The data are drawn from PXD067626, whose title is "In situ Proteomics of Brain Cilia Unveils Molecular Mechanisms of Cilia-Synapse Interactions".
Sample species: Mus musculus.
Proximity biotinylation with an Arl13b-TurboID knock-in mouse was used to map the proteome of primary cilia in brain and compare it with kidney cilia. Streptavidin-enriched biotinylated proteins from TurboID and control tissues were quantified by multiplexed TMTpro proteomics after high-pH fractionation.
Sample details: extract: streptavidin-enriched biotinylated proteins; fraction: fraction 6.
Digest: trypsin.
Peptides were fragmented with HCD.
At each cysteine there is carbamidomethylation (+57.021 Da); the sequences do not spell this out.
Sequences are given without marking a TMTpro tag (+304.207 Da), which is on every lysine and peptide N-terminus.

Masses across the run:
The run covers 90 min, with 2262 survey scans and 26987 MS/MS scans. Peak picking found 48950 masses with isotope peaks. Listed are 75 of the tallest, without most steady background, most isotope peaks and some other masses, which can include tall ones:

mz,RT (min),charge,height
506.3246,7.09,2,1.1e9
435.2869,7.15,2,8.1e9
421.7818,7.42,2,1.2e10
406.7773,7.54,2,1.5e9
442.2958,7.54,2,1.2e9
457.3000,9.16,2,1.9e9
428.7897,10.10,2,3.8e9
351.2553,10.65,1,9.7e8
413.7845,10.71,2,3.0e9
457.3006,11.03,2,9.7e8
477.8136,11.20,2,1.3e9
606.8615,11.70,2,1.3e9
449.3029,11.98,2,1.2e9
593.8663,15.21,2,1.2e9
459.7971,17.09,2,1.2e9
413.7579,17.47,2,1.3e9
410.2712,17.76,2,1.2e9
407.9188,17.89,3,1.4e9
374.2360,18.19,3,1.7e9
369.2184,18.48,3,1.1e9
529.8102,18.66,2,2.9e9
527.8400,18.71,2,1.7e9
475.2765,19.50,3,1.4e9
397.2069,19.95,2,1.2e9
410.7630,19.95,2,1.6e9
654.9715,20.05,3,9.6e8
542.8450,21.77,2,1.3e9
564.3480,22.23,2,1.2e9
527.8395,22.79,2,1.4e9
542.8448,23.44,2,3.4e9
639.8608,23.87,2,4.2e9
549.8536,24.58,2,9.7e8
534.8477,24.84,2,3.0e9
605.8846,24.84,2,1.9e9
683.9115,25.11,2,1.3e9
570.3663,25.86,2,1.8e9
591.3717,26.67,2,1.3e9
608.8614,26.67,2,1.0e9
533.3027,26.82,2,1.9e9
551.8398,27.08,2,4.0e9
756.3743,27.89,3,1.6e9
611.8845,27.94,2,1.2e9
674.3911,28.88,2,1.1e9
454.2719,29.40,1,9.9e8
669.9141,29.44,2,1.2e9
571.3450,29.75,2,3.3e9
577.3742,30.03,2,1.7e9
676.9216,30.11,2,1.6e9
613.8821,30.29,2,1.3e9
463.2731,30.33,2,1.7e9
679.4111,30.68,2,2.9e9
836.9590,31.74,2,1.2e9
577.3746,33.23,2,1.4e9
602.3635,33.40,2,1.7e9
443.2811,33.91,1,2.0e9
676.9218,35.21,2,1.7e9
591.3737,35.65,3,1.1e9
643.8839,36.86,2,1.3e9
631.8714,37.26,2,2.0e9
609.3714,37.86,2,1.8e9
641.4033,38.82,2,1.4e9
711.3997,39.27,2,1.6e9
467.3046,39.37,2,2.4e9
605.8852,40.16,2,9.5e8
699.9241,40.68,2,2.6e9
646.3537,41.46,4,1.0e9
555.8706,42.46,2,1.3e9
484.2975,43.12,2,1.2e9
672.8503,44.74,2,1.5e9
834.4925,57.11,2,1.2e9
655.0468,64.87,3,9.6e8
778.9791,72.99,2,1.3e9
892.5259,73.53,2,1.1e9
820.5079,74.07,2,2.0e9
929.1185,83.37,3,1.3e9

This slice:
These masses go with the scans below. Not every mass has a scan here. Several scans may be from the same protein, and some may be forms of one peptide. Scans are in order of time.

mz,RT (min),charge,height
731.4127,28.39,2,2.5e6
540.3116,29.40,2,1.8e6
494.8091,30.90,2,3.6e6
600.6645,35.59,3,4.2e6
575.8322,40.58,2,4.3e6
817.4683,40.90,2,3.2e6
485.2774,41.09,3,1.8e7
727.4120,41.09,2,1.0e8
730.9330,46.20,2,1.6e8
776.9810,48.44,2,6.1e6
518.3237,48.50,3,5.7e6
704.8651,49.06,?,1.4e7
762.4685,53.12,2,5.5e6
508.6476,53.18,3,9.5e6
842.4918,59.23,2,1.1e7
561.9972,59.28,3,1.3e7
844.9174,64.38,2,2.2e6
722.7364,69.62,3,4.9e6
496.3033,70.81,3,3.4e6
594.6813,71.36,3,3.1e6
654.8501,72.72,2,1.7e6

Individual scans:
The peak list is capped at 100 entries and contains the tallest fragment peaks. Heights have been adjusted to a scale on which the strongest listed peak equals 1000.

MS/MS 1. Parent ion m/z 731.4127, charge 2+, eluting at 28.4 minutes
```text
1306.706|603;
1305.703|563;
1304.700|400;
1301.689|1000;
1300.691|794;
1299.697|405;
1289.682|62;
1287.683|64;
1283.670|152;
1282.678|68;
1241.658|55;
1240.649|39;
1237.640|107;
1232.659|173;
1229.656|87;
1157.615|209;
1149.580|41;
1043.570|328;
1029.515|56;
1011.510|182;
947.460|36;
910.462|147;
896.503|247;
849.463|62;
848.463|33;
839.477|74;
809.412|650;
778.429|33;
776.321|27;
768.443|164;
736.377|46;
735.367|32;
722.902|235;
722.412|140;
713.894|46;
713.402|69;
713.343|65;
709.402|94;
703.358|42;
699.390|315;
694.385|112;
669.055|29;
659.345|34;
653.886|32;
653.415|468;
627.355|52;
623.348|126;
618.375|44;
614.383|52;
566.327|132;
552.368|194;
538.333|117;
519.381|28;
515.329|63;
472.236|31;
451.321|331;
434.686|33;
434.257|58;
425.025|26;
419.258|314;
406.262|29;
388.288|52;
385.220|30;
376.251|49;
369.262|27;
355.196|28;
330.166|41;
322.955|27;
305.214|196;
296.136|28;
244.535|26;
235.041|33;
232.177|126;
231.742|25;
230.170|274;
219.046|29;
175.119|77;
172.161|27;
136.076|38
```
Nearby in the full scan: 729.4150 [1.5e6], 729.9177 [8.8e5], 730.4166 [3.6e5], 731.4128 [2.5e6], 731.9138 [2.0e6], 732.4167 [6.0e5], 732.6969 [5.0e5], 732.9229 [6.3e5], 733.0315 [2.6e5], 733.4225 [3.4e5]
Rank 1: NFGADTTK, probability 99%
Peak labels:
* 451.321 = y1 +K
* 552.368 = y2 +T
* 653.415 = y3 +T
* 768.443 = y4 +D
* 839.477 = y5 +A
* 896.503 = y6 +G
* 1043.570 = y7 +F
* 419.258 = b1 +N
* 566.327 = b2 +F
* 623.348 = b3 +G
* 694.385 = b4 +A
* 809.412 = b5 +D
* 910.462 = b6 +T
* 1011.510 = b7 +T
* 538.333 = a2
* 722.412 = p-18(2+)
* 722.902 = p-17(2+)
* 305.214 = whole tag

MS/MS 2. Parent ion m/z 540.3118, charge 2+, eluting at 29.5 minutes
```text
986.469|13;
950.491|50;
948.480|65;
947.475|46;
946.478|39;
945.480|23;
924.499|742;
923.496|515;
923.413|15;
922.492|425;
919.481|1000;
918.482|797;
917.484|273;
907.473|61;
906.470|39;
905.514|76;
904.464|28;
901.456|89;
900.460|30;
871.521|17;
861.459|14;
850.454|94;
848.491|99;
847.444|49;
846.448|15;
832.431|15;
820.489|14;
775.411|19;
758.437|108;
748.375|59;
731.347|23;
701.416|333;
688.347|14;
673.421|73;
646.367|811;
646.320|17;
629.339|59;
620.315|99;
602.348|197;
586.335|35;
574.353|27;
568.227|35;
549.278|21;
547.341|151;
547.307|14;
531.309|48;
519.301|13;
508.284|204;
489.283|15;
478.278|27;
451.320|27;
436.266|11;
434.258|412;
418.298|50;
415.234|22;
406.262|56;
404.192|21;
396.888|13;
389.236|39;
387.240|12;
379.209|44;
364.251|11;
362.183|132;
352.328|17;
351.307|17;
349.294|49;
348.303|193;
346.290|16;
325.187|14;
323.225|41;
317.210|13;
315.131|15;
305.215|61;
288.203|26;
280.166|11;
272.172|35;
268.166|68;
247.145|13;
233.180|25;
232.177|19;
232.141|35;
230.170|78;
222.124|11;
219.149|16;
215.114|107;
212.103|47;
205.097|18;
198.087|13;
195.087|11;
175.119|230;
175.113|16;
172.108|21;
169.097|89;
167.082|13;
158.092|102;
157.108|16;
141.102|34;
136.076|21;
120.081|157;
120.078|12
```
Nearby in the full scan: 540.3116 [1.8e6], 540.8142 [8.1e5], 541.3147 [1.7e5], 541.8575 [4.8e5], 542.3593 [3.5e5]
Rank 1: EPAVFGR, probability 99%
Peak labels:
* 175.119 = y1 +R
* 232.141 = y2 +G
* 379.209 = y3 +F
* 478.278 = y4 +V
* 646.367 = y6 +PA
* 434.258 = b1 +E
* 531.309 = b2 +P
* 602.348 = b3 +A
* 701.416 = b4 +V
* 848.491 = b5 +F
* 905.514 = b6 +G
* 157.108 = y1-18
* 158.092 = y1-17
* 215.114 = y2-17
* 362.183 = y3-17
* 629.339 = y6-17
* 406.262 = a1
* 574.353 = a3
* 673.421 = a4
* 820.489 = a5
* 268.166 = int PAV
* 415.234 = int PAVF
* 120.081 = imm. F
* 305.215 = whole tag

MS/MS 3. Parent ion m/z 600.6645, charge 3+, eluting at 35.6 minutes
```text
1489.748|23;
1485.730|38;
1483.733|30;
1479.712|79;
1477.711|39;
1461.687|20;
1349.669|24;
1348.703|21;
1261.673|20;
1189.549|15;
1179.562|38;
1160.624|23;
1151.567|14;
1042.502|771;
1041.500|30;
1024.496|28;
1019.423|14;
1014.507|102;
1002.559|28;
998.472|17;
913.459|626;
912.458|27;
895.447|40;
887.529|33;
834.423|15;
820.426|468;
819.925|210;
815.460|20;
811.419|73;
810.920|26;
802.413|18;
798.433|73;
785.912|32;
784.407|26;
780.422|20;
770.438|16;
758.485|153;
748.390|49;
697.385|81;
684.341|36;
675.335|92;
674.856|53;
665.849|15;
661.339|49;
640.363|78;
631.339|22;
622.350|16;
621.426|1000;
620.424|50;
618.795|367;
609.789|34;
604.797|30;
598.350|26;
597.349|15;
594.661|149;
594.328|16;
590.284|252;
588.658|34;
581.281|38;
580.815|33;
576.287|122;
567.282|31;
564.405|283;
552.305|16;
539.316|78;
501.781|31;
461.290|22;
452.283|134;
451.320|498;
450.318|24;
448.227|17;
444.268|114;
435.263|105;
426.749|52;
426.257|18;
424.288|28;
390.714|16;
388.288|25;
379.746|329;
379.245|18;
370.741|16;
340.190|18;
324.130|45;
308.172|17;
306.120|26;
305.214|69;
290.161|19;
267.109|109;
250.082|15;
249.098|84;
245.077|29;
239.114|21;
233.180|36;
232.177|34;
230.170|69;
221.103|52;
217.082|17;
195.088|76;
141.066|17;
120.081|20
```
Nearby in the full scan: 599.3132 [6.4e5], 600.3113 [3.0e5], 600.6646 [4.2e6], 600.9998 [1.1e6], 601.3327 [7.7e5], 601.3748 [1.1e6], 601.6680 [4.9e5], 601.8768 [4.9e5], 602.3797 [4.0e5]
Rank 1: FSTGTDEHGLK, probability 99%
Peak labels:
* 451.320 = y1 +K
* 564.405 = y2 +L
* 621.426 = y3 +G
* 758.485 = y4 +H
* 379.746 = y4(2+)
* 887.529 = y5 +E
* 444.268 = y5(2+)
* 1002.559 = y6 +D
* 501.781 = y6(2+)
* 552.305 = y7(2+) +T
* 1160.624 = y8 +G
* 580.815 = y8(2+)
* 1261.673 = y9 +T
* 631.339 = y9(2+)
* 1348.703 = y10 +S
* 674.856 = y10(2+)
* 452.283 = b1 +F
* 539.316 = b2 +S
* 640.363 = b3 +T
* 697.385 = b4 +G
* 798.433 = b5 +T
* 913.459 = b6 +D
* 1042.502 = b7 +E
* 1179.562 = b8 +H
* 590.284 = b8(2+)
* 618.795 = b9(2+) +G
* 1349.669 = b10 +L
* 675.335 = b10(2+)
* 435.263 = y5-18(2+)
* 665.849 = y10-18(2+)
* 622.350 = b3-18
* 780.422 = b5-18
* 895.447 = b6-18
* 1024.496 = b7-18
* 581.281 = b8-18(2+)
* 609.789 = b9-18(2+)
* 424.288 = a1
* 770.438 = a5
* 1014.507 = a7
* 1151.567 = a8
* 594.661 = p-18(3+)
* 195.088 = int HG
* 217.082 = int TD
* 239.114 = int EH-28
* 245.077 = int DE
* 249.098 = int EH-18
* 267.109 = int EH
* 306.120 = int EHG-18
* 308.172 = int HGL
* 324.130 = int EHG
* 120.081 = imm. F
* 305.214 = whole tag

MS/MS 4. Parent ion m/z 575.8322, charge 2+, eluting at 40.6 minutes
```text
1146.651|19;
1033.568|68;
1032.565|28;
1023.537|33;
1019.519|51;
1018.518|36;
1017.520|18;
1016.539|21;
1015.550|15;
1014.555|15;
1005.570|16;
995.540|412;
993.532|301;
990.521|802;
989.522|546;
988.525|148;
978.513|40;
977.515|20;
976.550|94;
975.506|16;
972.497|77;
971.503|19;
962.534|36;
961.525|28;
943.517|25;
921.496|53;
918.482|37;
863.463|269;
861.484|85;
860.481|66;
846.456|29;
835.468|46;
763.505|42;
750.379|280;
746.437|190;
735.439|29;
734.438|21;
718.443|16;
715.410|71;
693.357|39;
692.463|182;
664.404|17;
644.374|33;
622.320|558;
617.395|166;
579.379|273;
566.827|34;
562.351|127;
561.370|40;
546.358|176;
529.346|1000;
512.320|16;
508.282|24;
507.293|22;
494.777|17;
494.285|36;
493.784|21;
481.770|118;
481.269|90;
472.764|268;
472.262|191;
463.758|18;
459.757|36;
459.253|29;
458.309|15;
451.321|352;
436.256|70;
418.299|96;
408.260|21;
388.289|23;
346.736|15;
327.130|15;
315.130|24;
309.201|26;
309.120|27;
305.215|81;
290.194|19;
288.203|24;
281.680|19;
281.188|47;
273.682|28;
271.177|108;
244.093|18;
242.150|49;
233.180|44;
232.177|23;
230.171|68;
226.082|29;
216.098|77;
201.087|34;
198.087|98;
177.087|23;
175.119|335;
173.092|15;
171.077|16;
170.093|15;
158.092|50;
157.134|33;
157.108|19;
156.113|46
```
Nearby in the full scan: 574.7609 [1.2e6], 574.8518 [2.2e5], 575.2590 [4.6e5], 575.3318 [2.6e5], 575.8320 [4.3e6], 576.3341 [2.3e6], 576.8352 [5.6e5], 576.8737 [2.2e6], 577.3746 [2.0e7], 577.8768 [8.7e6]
Rank 1: unknown
Several fragments fit a peptide of similar m/z: LQAENTALQK, charge 3, m/z 575.35; its peaks: y1 451.321, b2 546.358, y2 579.379, b3 617.395, y3 692.463, b4 746.437, y4 763.505, b5 860.481, b6 961.525, b7 1032.565

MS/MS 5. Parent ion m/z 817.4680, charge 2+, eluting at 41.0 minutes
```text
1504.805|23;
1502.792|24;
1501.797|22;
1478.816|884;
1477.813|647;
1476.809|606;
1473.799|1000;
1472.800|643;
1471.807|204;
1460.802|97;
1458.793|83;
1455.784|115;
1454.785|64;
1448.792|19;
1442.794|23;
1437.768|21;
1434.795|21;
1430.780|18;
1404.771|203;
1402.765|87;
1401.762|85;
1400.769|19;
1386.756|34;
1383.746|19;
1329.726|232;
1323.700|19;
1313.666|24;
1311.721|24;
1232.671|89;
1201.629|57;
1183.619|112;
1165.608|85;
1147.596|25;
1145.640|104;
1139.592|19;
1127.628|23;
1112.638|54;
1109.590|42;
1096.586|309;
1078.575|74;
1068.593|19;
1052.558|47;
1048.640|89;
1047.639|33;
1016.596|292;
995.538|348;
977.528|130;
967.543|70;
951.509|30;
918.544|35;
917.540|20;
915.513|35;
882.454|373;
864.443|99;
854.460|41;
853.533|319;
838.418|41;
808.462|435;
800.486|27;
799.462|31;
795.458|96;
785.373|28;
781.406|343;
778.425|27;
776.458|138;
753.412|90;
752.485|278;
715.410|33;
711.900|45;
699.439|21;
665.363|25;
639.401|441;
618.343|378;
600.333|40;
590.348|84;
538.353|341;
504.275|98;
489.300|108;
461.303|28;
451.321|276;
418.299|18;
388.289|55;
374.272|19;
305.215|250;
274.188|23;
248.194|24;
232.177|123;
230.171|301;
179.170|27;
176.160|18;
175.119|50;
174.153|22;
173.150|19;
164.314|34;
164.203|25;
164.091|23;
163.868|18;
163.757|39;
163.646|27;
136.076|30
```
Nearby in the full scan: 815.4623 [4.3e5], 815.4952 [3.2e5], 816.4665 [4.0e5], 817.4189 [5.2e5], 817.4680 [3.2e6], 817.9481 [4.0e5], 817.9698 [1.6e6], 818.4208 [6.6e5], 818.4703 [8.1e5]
Rank 1: PSEYTLTSK, probability 99%
Peak labels:
* 451.321 = y1 +K
* 538.353 = y2 +S
* 639.401 = y3 +T
* 752.485 = y4 +L
* 853.533 = y5 +T
* 1016.596 = y6 +Y
* 1145.640 = y7 +E
* 1232.671 = y8 +S
* 489.300 = b2 +PS
* 618.343 = b3 +E
* 781.406 = b4 +Y
* 882.454 = b5 +T
* 995.538 = b6 +L
* 1096.586 = b7 +T
* 1183.619 = b8 +S
* 1127.628 = y7-18
* 600.333 = b3-18
* 864.443 = b5-18
* 977.528 = b6-18
* 1078.575 = b7-18
* 1165.608 = b8-18
* 374.272 = a1
* 461.303 = a2
* 590.348 = a3
* 753.412 = a4
* 854.460 = a5
* 967.543 = a6
* 1068.593 = a7
* 808.462 = p-18(2+)
* 136.076 = imm. Y
* 305.215 = whole tag

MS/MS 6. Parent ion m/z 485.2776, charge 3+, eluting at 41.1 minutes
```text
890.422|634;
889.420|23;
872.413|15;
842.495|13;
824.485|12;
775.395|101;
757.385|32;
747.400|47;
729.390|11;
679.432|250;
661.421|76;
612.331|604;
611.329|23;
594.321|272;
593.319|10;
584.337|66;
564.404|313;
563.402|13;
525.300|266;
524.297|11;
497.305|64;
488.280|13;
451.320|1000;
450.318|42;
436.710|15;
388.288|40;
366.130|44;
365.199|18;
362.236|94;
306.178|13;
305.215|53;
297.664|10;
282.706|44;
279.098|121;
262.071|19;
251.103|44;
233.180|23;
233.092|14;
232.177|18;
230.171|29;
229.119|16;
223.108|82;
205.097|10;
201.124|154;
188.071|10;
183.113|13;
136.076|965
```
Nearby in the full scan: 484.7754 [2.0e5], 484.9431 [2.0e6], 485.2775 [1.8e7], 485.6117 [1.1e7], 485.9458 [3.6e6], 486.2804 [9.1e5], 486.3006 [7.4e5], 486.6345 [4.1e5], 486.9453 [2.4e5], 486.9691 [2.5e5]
Rank 1: GYSYDLK, probability 99%
Peak labels:
* 451.320 = y1 +K
* 564.404 = y2 +L
* 282.706 = y2(2+)
* 679.432 = y3 +D
* 842.495 = y4 +Y
* 362.236 = b1 +G
* 525.300 = b2 +Y
* 612.331 = b3 +S
* 775.395 = b4 +Y
* 890.422 = b5 +D
* 661.421 = y3-18
* 824.485 = y4-18
* 594.321 = b3-18
* 757.385 = b4-18
* 872.413 = b5-18
* 497.305 = a2
* 584.337 = a3
* 747.400 = a4
* 201.124 = int DL-28
* 223.108 = int YS-28
* 229.119 = int DL
* 233.092 = int YS-18
* 251.103 = int YS
* 279.098 = int YD
* 366.130 = int SYD
* 136.076 = imm. Y
* 305.215 = whole tag

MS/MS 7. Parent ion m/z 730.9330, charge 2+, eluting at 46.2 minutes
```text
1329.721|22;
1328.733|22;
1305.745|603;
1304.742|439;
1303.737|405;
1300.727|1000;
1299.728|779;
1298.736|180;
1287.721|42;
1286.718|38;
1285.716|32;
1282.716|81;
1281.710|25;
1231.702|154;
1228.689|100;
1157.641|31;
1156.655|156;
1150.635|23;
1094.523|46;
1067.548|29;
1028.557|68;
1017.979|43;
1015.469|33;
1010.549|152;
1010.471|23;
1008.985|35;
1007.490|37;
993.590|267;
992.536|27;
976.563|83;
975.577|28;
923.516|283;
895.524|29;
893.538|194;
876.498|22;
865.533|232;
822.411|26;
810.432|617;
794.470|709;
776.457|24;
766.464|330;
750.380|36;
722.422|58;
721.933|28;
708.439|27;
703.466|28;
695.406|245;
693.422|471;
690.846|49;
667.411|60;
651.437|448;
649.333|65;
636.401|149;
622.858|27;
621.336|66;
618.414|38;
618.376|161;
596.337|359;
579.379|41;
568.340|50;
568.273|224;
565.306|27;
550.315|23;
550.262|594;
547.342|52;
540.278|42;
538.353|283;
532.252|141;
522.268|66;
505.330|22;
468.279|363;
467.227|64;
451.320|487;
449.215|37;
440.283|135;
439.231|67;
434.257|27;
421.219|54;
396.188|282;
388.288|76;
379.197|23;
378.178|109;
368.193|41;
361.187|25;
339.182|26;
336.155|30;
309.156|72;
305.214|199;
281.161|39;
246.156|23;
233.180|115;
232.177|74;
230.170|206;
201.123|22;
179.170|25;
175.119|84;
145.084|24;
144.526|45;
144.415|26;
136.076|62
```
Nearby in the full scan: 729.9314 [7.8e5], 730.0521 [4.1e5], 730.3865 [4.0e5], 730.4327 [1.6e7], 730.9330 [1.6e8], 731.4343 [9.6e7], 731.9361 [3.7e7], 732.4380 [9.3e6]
Rank 1: YQVDLSK, probability 99%
Peak labels:
* 451.320 = y1 +K
* 538.353 = y2 +S
* 651.437 = y3 +L
* 766.464 = y4 +D
* 865.533 = y5 +V
* 993.590 = y6 +Q
* 468.279 = b1 +Y
* 596.337 = b2 +Q
* 695.406 = b3 +V
* 810.432 = b4 +D
* 923.516 = b5 +L
* 1010.549 = b6 +S
* 975.577 = y6-18
* 976.563 = y6-17
* 992.536 = b6-18
* 440.283 = a1
* 568.340 = a2
* 667.411 = a3
* 895.524 = a5
* 721.933 = p-18(2+)
* 722.422 = p-17(2+)
* 136.076 = imm. Y
* 305.214 = whole tag

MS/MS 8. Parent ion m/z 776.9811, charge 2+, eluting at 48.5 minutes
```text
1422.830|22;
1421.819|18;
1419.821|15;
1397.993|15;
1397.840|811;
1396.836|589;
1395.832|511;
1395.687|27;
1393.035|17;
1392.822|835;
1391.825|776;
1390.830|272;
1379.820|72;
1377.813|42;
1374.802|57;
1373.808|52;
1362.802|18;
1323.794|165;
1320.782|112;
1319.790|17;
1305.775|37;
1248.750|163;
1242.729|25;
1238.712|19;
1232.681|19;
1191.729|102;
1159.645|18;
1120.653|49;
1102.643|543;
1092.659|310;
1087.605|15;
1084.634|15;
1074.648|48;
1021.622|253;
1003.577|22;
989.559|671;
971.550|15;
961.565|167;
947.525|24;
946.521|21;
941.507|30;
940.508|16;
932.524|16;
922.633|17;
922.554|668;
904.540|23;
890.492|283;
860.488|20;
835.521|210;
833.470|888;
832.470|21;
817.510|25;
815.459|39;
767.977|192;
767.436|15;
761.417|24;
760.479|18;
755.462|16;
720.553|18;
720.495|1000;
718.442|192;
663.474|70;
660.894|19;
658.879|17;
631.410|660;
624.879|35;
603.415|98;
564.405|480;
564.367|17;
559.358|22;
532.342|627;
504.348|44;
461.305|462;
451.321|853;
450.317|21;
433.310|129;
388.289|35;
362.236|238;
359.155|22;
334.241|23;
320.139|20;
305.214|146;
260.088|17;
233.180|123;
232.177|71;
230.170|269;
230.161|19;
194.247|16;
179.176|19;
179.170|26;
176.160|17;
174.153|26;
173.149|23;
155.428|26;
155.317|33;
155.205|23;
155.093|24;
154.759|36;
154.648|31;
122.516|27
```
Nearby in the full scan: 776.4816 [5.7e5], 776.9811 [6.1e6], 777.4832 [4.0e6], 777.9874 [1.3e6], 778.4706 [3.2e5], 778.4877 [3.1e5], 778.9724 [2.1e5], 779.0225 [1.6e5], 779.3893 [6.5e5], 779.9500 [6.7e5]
Rank 1: GVAVSDGVIK, probability 99%
Peak labels:
* 451.321 = y1 +K
* 564.405 = y2 +I
* 663.474 = y3 +V
* 720.495 = y4 +G
* 835.521 = y5 +D
* 922.554 = y6 +S
* 1021.622 = y7 +V
* 1092.659 = y8 +A
* 1191.729 = y9 +V
* 362.236 = b1 +G
* 461.305 = b2 +V
* 532.342 = b3 +A
* 631.410 = b4 +V
* 718.442 = b5 +S
* 833.470 = b6 +D
* 890.492 = b7 +G
* 989.559 = b8 +V
* 1102.643 = b9 +I
* 817.510 = y5-18
* 904.540 = y6-18
* 1074.648 = y8-18
* 815.459 = b6-18
* 971.550 = b8-18
* 1084.634 = b9-18
* 334.241 = a1
* 433.310 = a2
* 504.348 = a3
* 603.415 = a4
* 961.565 = a8
* 767.977 = p-18(2+)
* 260.088 = int SDG
* 359.155 = int VSDG
* 305.214 = whole tag

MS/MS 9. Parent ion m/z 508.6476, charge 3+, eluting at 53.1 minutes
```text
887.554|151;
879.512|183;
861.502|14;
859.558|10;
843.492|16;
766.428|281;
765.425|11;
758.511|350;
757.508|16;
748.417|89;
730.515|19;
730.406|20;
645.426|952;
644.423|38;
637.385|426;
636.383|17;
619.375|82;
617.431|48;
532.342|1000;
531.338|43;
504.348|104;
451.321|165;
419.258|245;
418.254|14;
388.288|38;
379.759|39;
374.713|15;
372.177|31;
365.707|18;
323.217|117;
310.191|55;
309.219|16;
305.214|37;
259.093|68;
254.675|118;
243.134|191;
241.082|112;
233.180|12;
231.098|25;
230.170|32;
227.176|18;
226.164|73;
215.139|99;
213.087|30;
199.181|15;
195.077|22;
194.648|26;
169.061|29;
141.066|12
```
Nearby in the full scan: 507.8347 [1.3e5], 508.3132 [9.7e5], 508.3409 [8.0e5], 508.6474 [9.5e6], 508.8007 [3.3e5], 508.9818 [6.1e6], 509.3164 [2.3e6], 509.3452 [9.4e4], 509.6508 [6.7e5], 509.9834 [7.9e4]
Rank 1: NIILEEGK, probability 99%
Peak labels:
* 451.321 = y1 +K
* 226.164 = y1(2+)
* 254.675 = y2(2+) +G
* 637.385 = y3 +E
* 766.428 = y4 +E
* 879.512 = y5 +L
* 419.258 = b1 +N
* 532.342 = b2 +I
* 645.426 = b3 +I
* 758.511 = b4 +L
* 887.554 = b5 +E
* 619.375 = y3-18
* 310.191 = y3-18(2+)
* 748.417 = y4-18
* 374.713 = y4-18(2+)
* 861.502 = y5-18
* 504.348 = a2
* 617.431 = a3
* 730.515 = a4
* 859.558 = a5
* 199.181 = int II-28
* 215.139 = int LE-28
* 227.176 = int II
* 231.098 = int EE-28
* 241.082 = int EE-18
* 243.134 = int LE
* 259.093 = int EE
* 372.177 = int LEE
* 305.214 = whole tag

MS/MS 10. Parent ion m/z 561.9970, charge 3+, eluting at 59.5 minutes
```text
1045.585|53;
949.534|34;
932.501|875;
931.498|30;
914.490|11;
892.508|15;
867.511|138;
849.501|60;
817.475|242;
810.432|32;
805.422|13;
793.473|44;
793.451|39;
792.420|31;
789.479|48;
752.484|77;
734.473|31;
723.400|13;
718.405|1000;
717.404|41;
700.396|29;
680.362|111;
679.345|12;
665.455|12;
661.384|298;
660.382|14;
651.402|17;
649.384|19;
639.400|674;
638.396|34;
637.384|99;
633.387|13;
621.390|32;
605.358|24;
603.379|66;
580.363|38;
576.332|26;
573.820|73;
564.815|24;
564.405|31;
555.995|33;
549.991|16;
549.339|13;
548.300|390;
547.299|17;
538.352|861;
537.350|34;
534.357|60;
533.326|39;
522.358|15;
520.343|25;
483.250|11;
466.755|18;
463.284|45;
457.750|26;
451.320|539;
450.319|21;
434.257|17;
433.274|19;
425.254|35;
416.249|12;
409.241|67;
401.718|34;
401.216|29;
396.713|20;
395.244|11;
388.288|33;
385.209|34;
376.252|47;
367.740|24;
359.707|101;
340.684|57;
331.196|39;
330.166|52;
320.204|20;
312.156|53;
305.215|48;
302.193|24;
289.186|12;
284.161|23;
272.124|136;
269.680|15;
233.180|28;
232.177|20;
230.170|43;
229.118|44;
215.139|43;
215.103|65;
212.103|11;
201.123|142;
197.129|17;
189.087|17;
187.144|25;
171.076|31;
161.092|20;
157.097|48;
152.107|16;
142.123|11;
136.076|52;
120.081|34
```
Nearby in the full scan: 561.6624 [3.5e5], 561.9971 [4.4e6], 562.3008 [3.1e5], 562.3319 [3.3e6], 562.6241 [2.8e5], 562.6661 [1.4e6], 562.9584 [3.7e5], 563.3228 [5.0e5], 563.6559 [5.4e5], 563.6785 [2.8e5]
Rank 1: AGDLGVDLTSK, probability 99%
Peak labels:
* 451.320 = y1 +K
* 538.352 = y2 +S
* 269.680 = y2(2+)
* 639.400 = y3 +T
* 320.204 = y3(2+)
* 752.484 = y4 +L
* 867.511 = y5 +D
* 434.257 = y5(2+)
* 376.252 = b1 +A
* 433.274 = b2 +G
* 548.300 = b3 +D
* 661.384 = b4 +L
* 718.405 = b5 +G
* 817.475 = b6 +V
* 932.501 = b7 +D
* 1045.585 = b8 +L
* 520.343 = y2-18
* 621.390 = y3-18
* 734.473 = y4-18
* 367.740 = y4-18(2+)
* 849.501 = y5-18
* 425.254 = y5-18(2+)
* 700.396 = b5-18
* 914.490 = b7-18
* 633.387 = a4
* 789.479 = a6
* 555.995 = p-18(3+)
* 157.097 = int GV
* 161.092 = int TS-28
* 171.076 = int TS-18
* 187.144 = int LT-28
* 189.087 = int TS
* 197.129 = int LT-18
* 201.123 = int DL-28
* 215.103 = int VD
* 215.139 = int LT
* 229.118 = int DL
* 272.124 = int GVD
* 312.156 = int DLT-18
* 330.166 = int DLT
* 385.209 = int DLGV
* 305.215 = whole tag

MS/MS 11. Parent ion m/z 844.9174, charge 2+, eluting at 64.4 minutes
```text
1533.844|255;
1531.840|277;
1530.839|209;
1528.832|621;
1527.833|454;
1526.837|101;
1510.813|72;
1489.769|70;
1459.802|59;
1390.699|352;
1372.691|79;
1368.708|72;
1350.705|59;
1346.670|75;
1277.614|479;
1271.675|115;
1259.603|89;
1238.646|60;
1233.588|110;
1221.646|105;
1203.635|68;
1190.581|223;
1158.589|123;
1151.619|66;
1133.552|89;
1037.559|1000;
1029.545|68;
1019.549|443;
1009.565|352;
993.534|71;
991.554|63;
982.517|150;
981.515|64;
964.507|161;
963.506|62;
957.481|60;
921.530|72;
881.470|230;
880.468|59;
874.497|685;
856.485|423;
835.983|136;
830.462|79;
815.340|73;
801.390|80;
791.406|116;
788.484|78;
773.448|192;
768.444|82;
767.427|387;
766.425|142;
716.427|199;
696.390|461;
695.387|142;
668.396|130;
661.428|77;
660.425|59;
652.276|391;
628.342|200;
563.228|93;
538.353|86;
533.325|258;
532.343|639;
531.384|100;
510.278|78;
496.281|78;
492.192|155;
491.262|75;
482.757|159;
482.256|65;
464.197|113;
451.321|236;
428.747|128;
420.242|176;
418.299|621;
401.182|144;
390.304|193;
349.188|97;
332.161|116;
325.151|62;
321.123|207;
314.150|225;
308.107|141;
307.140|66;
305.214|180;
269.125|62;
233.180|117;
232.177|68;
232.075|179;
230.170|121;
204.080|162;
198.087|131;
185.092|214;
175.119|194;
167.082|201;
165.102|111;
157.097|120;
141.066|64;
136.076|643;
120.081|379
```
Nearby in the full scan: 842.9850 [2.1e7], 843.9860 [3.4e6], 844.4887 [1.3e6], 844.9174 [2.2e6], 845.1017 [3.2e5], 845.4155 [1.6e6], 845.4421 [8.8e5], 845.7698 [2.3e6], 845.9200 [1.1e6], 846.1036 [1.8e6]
Rank 1: INPSGTYPSFCAA, probability 99%
Peak labels:
* 321.123 = y3 +CAA
* 652.276 = y6 +PSF
* 815.340 = y7 +Y
* 418.299 = b1 +I
* 532.343 = b2 +N
* 716.427 = b4 +PS
* 773.448 = b5 +G
* 874.497 = b6 +T
* 1037.559 = b7 +Y
* 1221.646 = b9 +PS
* 1368.708 = b10 +F
* 856.485 = b6-18
* 1019.549 = b7-18
* 1203.635 = b9-18
* 1350.705 = b10-18
* 390.304 = a1
* 1009.565 = a7
* 314.150 = int PSF-18
* 332.161 = int PSF
* 492.192 = int PSFC
* 563.228 = int PSFCA
* 120.081 = imm. F
* 136.076 = imm. Y
* 305.214 = whole tag

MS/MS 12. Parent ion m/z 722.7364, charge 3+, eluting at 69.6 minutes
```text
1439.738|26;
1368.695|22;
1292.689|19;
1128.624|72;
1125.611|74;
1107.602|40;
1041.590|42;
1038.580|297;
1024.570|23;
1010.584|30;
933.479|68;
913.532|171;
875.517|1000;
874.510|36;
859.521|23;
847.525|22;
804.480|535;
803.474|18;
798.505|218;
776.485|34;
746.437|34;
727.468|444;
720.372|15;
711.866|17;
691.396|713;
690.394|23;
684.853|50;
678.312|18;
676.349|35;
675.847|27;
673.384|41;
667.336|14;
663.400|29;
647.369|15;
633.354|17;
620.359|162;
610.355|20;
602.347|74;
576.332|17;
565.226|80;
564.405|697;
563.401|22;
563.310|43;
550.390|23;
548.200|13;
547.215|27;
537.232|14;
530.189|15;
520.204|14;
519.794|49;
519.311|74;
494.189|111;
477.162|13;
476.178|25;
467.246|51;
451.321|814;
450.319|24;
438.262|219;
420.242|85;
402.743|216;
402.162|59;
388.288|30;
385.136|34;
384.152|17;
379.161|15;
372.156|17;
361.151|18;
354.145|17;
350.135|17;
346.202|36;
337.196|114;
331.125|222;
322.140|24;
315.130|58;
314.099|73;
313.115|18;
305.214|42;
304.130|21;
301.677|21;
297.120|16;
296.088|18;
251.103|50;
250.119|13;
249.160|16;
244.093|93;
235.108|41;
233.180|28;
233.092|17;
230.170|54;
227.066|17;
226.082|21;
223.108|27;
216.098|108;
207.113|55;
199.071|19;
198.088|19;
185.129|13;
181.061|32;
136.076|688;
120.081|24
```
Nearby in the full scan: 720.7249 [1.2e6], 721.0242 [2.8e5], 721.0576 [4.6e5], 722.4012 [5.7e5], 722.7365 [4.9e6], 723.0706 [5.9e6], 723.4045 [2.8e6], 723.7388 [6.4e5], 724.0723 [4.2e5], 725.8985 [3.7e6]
Rank 1: DVTALAYSQDAYLK, probability 99%
Peak labels:
* 451.321 = y1 +K
* 564.405 = y2 +L
* 727.468 = y3 +Y
* 798.505 = y4 +A
* 913.532 = y5 +D
* 1041.590 = y6 +Q
* 1128.624 = y7 +S
* 420.242 = b1 +D
* 519.311 = b2 +V
* 620.359 = b3 +T
* 691.396 = b4 +A
* 804.480 = b5 +L
* 875.517 = b6 +A
* 1038.580 = b7 +Y
* 1125.611 = b8 +S
* 1368.695 = b10 +QD
* 1439.738 = b11 +A
* 1024.570 = y6-17
* 602.347 = b3-18
* 673.384 = b4-18
* 1107.602 = b8-18
* 663.400 = a4
* 776.485 = a5
* 847.525 = a6
* 1010.584 = a7
* 185.129 = int AL
* 198.088 = int SQ-18
* 207.113 = int AY-28
* 216.098 = int SQ
* 223.108 = int YS-28
* 233.092 = int YS-18
* 235.108 = int AY
* 244.093 = int QD
* 251.103 = int YS
* 304.130 = int AYS-18
* 313.115 = int SQD-18
* 315.130 = int QDA
* 322.140 = int AYS
* 331.125 = int SQD
* 350.135 = int DAY
* 361.151 = int YSQ-18
* 379.161 = int YSQ
* 402.162 = int SQDA
* 494.189 = int YSQD
* 136.076 = imm. Y
* 305.214 = whole tag

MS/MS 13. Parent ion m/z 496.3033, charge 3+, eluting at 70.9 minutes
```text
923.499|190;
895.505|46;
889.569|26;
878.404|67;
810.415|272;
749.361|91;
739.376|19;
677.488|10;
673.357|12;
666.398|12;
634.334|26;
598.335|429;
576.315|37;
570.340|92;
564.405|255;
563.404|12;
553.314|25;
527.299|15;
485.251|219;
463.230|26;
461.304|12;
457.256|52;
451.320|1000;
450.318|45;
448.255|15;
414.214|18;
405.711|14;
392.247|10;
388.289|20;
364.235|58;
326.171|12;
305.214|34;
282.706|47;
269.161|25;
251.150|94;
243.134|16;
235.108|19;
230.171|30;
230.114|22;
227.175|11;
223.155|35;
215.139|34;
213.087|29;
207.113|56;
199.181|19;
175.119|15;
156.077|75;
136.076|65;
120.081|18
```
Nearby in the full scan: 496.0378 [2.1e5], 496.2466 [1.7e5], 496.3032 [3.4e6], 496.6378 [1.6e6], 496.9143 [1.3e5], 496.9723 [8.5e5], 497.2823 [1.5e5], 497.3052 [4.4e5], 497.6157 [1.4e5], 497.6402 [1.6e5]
Rank 1: not identified

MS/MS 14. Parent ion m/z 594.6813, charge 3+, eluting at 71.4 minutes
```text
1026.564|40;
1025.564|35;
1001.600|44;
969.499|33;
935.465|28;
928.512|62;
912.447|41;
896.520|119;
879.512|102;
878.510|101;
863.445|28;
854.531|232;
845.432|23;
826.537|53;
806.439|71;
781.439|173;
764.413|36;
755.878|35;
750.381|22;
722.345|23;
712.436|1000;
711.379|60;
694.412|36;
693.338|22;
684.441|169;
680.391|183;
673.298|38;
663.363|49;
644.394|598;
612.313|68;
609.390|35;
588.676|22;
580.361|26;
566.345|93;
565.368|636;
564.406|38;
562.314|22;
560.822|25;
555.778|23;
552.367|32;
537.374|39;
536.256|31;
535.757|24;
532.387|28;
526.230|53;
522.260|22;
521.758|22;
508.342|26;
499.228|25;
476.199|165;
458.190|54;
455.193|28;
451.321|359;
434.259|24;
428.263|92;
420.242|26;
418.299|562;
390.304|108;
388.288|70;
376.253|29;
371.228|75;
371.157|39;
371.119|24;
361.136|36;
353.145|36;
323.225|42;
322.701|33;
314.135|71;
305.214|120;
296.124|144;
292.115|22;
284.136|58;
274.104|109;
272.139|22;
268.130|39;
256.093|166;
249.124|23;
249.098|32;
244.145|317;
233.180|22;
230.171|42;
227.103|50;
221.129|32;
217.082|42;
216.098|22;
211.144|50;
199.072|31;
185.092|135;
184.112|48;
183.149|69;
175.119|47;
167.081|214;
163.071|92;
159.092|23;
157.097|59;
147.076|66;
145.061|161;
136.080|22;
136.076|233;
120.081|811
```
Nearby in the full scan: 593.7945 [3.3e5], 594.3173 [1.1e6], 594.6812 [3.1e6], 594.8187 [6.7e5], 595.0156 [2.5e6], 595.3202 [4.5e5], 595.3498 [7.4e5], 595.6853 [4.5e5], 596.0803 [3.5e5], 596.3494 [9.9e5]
Rank 1: LPEPLFTNDK, probability 99%
Peak labels:
* 451.321 = y1 +K
* 566.345 = y2 +D
* 680.391 = y3 +N
* 781.439 = y4 +T
* 928.512 = y5 +F
* 418.299 = b1 +L
* 644.394 = b3 +PE
* 854.531 = b5 +PL
* 1001.600 = b6 +F
* 663.363 = y3-17
* 764.413 = y4-17
* 560.822 = y7-18(2+)
* 390.304 = a1
* 826.537 = a5
* 588.676 = p-18(3+)
* 120.081 = imm. F
* 305.214 = whole tag

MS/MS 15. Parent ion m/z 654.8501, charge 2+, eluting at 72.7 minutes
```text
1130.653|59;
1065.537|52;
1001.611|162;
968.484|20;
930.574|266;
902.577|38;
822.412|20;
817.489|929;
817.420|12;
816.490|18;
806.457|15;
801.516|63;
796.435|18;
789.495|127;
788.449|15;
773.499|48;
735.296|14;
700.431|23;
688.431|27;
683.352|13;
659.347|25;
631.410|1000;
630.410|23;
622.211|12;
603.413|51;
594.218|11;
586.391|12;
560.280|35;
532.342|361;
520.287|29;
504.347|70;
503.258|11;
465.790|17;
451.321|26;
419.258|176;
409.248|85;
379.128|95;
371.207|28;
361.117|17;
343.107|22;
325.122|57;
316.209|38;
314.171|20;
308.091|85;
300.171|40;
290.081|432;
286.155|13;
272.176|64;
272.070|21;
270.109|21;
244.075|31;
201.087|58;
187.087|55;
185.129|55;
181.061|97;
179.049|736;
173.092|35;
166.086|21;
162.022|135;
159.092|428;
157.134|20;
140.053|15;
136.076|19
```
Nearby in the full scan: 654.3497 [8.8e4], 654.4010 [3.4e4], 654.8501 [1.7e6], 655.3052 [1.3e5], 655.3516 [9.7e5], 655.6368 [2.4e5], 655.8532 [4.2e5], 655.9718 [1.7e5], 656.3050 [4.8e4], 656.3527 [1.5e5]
Rank 1: NIVWIAEC, probability 99%
Peak labels:
* 179.049 = y1 +C
* 308.091 = y2 +E
* 379.128 = y3 +A
* 419.258 = b1 +N
* 532.342 = b2 +I
* 631.410 = b3 +V
* 817.489 = b4 +W
* 930.574 = b5 +I
* 1001.611 = b6 +A
* 1130.653 = b7 +E
* 290.081 = y2-18
* 361.117 = y3-18
* 504.347 = a2
* 603.413 = a3
* 789.495 = a4
* 902.577 = a5
* 157.134 = int IA-28
* 173.092 = int AE-28
* 185.129 = int IA
* 201.087 = int AE
* 272.176 = int WI-28
* 286.155 = int VW
* 300.171 = int WI
* 314.171 = int IAE
* 371.207 = int WIA
* 159.092 = imm. W

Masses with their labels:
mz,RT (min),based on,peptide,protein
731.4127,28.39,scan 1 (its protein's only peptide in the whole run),NFGADTTK,Pithd1 (rests on one peptide)
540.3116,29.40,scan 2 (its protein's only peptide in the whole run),EPAVFGR,Kbtbd11 (rests on one peptide)
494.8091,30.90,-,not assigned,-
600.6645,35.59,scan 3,FSTGTDEHGLK,Mars2
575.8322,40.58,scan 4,not assigned,-
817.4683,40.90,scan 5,PSEYTLTSK,Slc44a1
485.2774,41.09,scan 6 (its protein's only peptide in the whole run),GYSYDLK,Psmb5 (rests on one peptide)
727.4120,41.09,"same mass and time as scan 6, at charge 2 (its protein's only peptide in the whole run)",GYSYDLK,Psmb5 (rests on one peptide)
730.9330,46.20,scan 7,YQVDLSK,Atp1a2
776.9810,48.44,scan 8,GVAVSDGVIK,Cfl1
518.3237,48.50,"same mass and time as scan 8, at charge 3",GVAVSDGVIK,Cfl1
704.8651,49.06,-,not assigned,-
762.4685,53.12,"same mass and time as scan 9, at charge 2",NIILEEGK,Cfl1
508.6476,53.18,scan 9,NIILEEGK,Cfl1
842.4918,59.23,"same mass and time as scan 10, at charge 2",AGDLGVDLTSK,Etfb
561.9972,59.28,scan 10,AGDLGVDLTSK,Etfb
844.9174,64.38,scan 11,INPSGTYPSFCAA,Mars2
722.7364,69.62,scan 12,DVTALAYSQDAYLK,a variant or close relative of Arhgap21
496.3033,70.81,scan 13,not assigned,-
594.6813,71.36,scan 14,LPEPLFTNDK,Arhgap21
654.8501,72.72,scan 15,NIVWIAEC,Atp6v0d1 (or a close relative)

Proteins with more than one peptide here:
- Scans 3 and 11: 2 peptides of Methionine--tRNA ligase, mitochondrial (Mars2, Q499X9). These scans cover residues 81-91 and 408-420 of its 586 residues.
- Scans 8 and 9: 2 peptides of Cofilin-1 (Cfl1, P18760). These scans cover residues 4-13 and 46-53 of its 166 residues.
- Scans 12 and 14: 2 peptides of Rho GTPase-activating protein 21 (Arhgap21, Q6DFV3) or of its close relatives.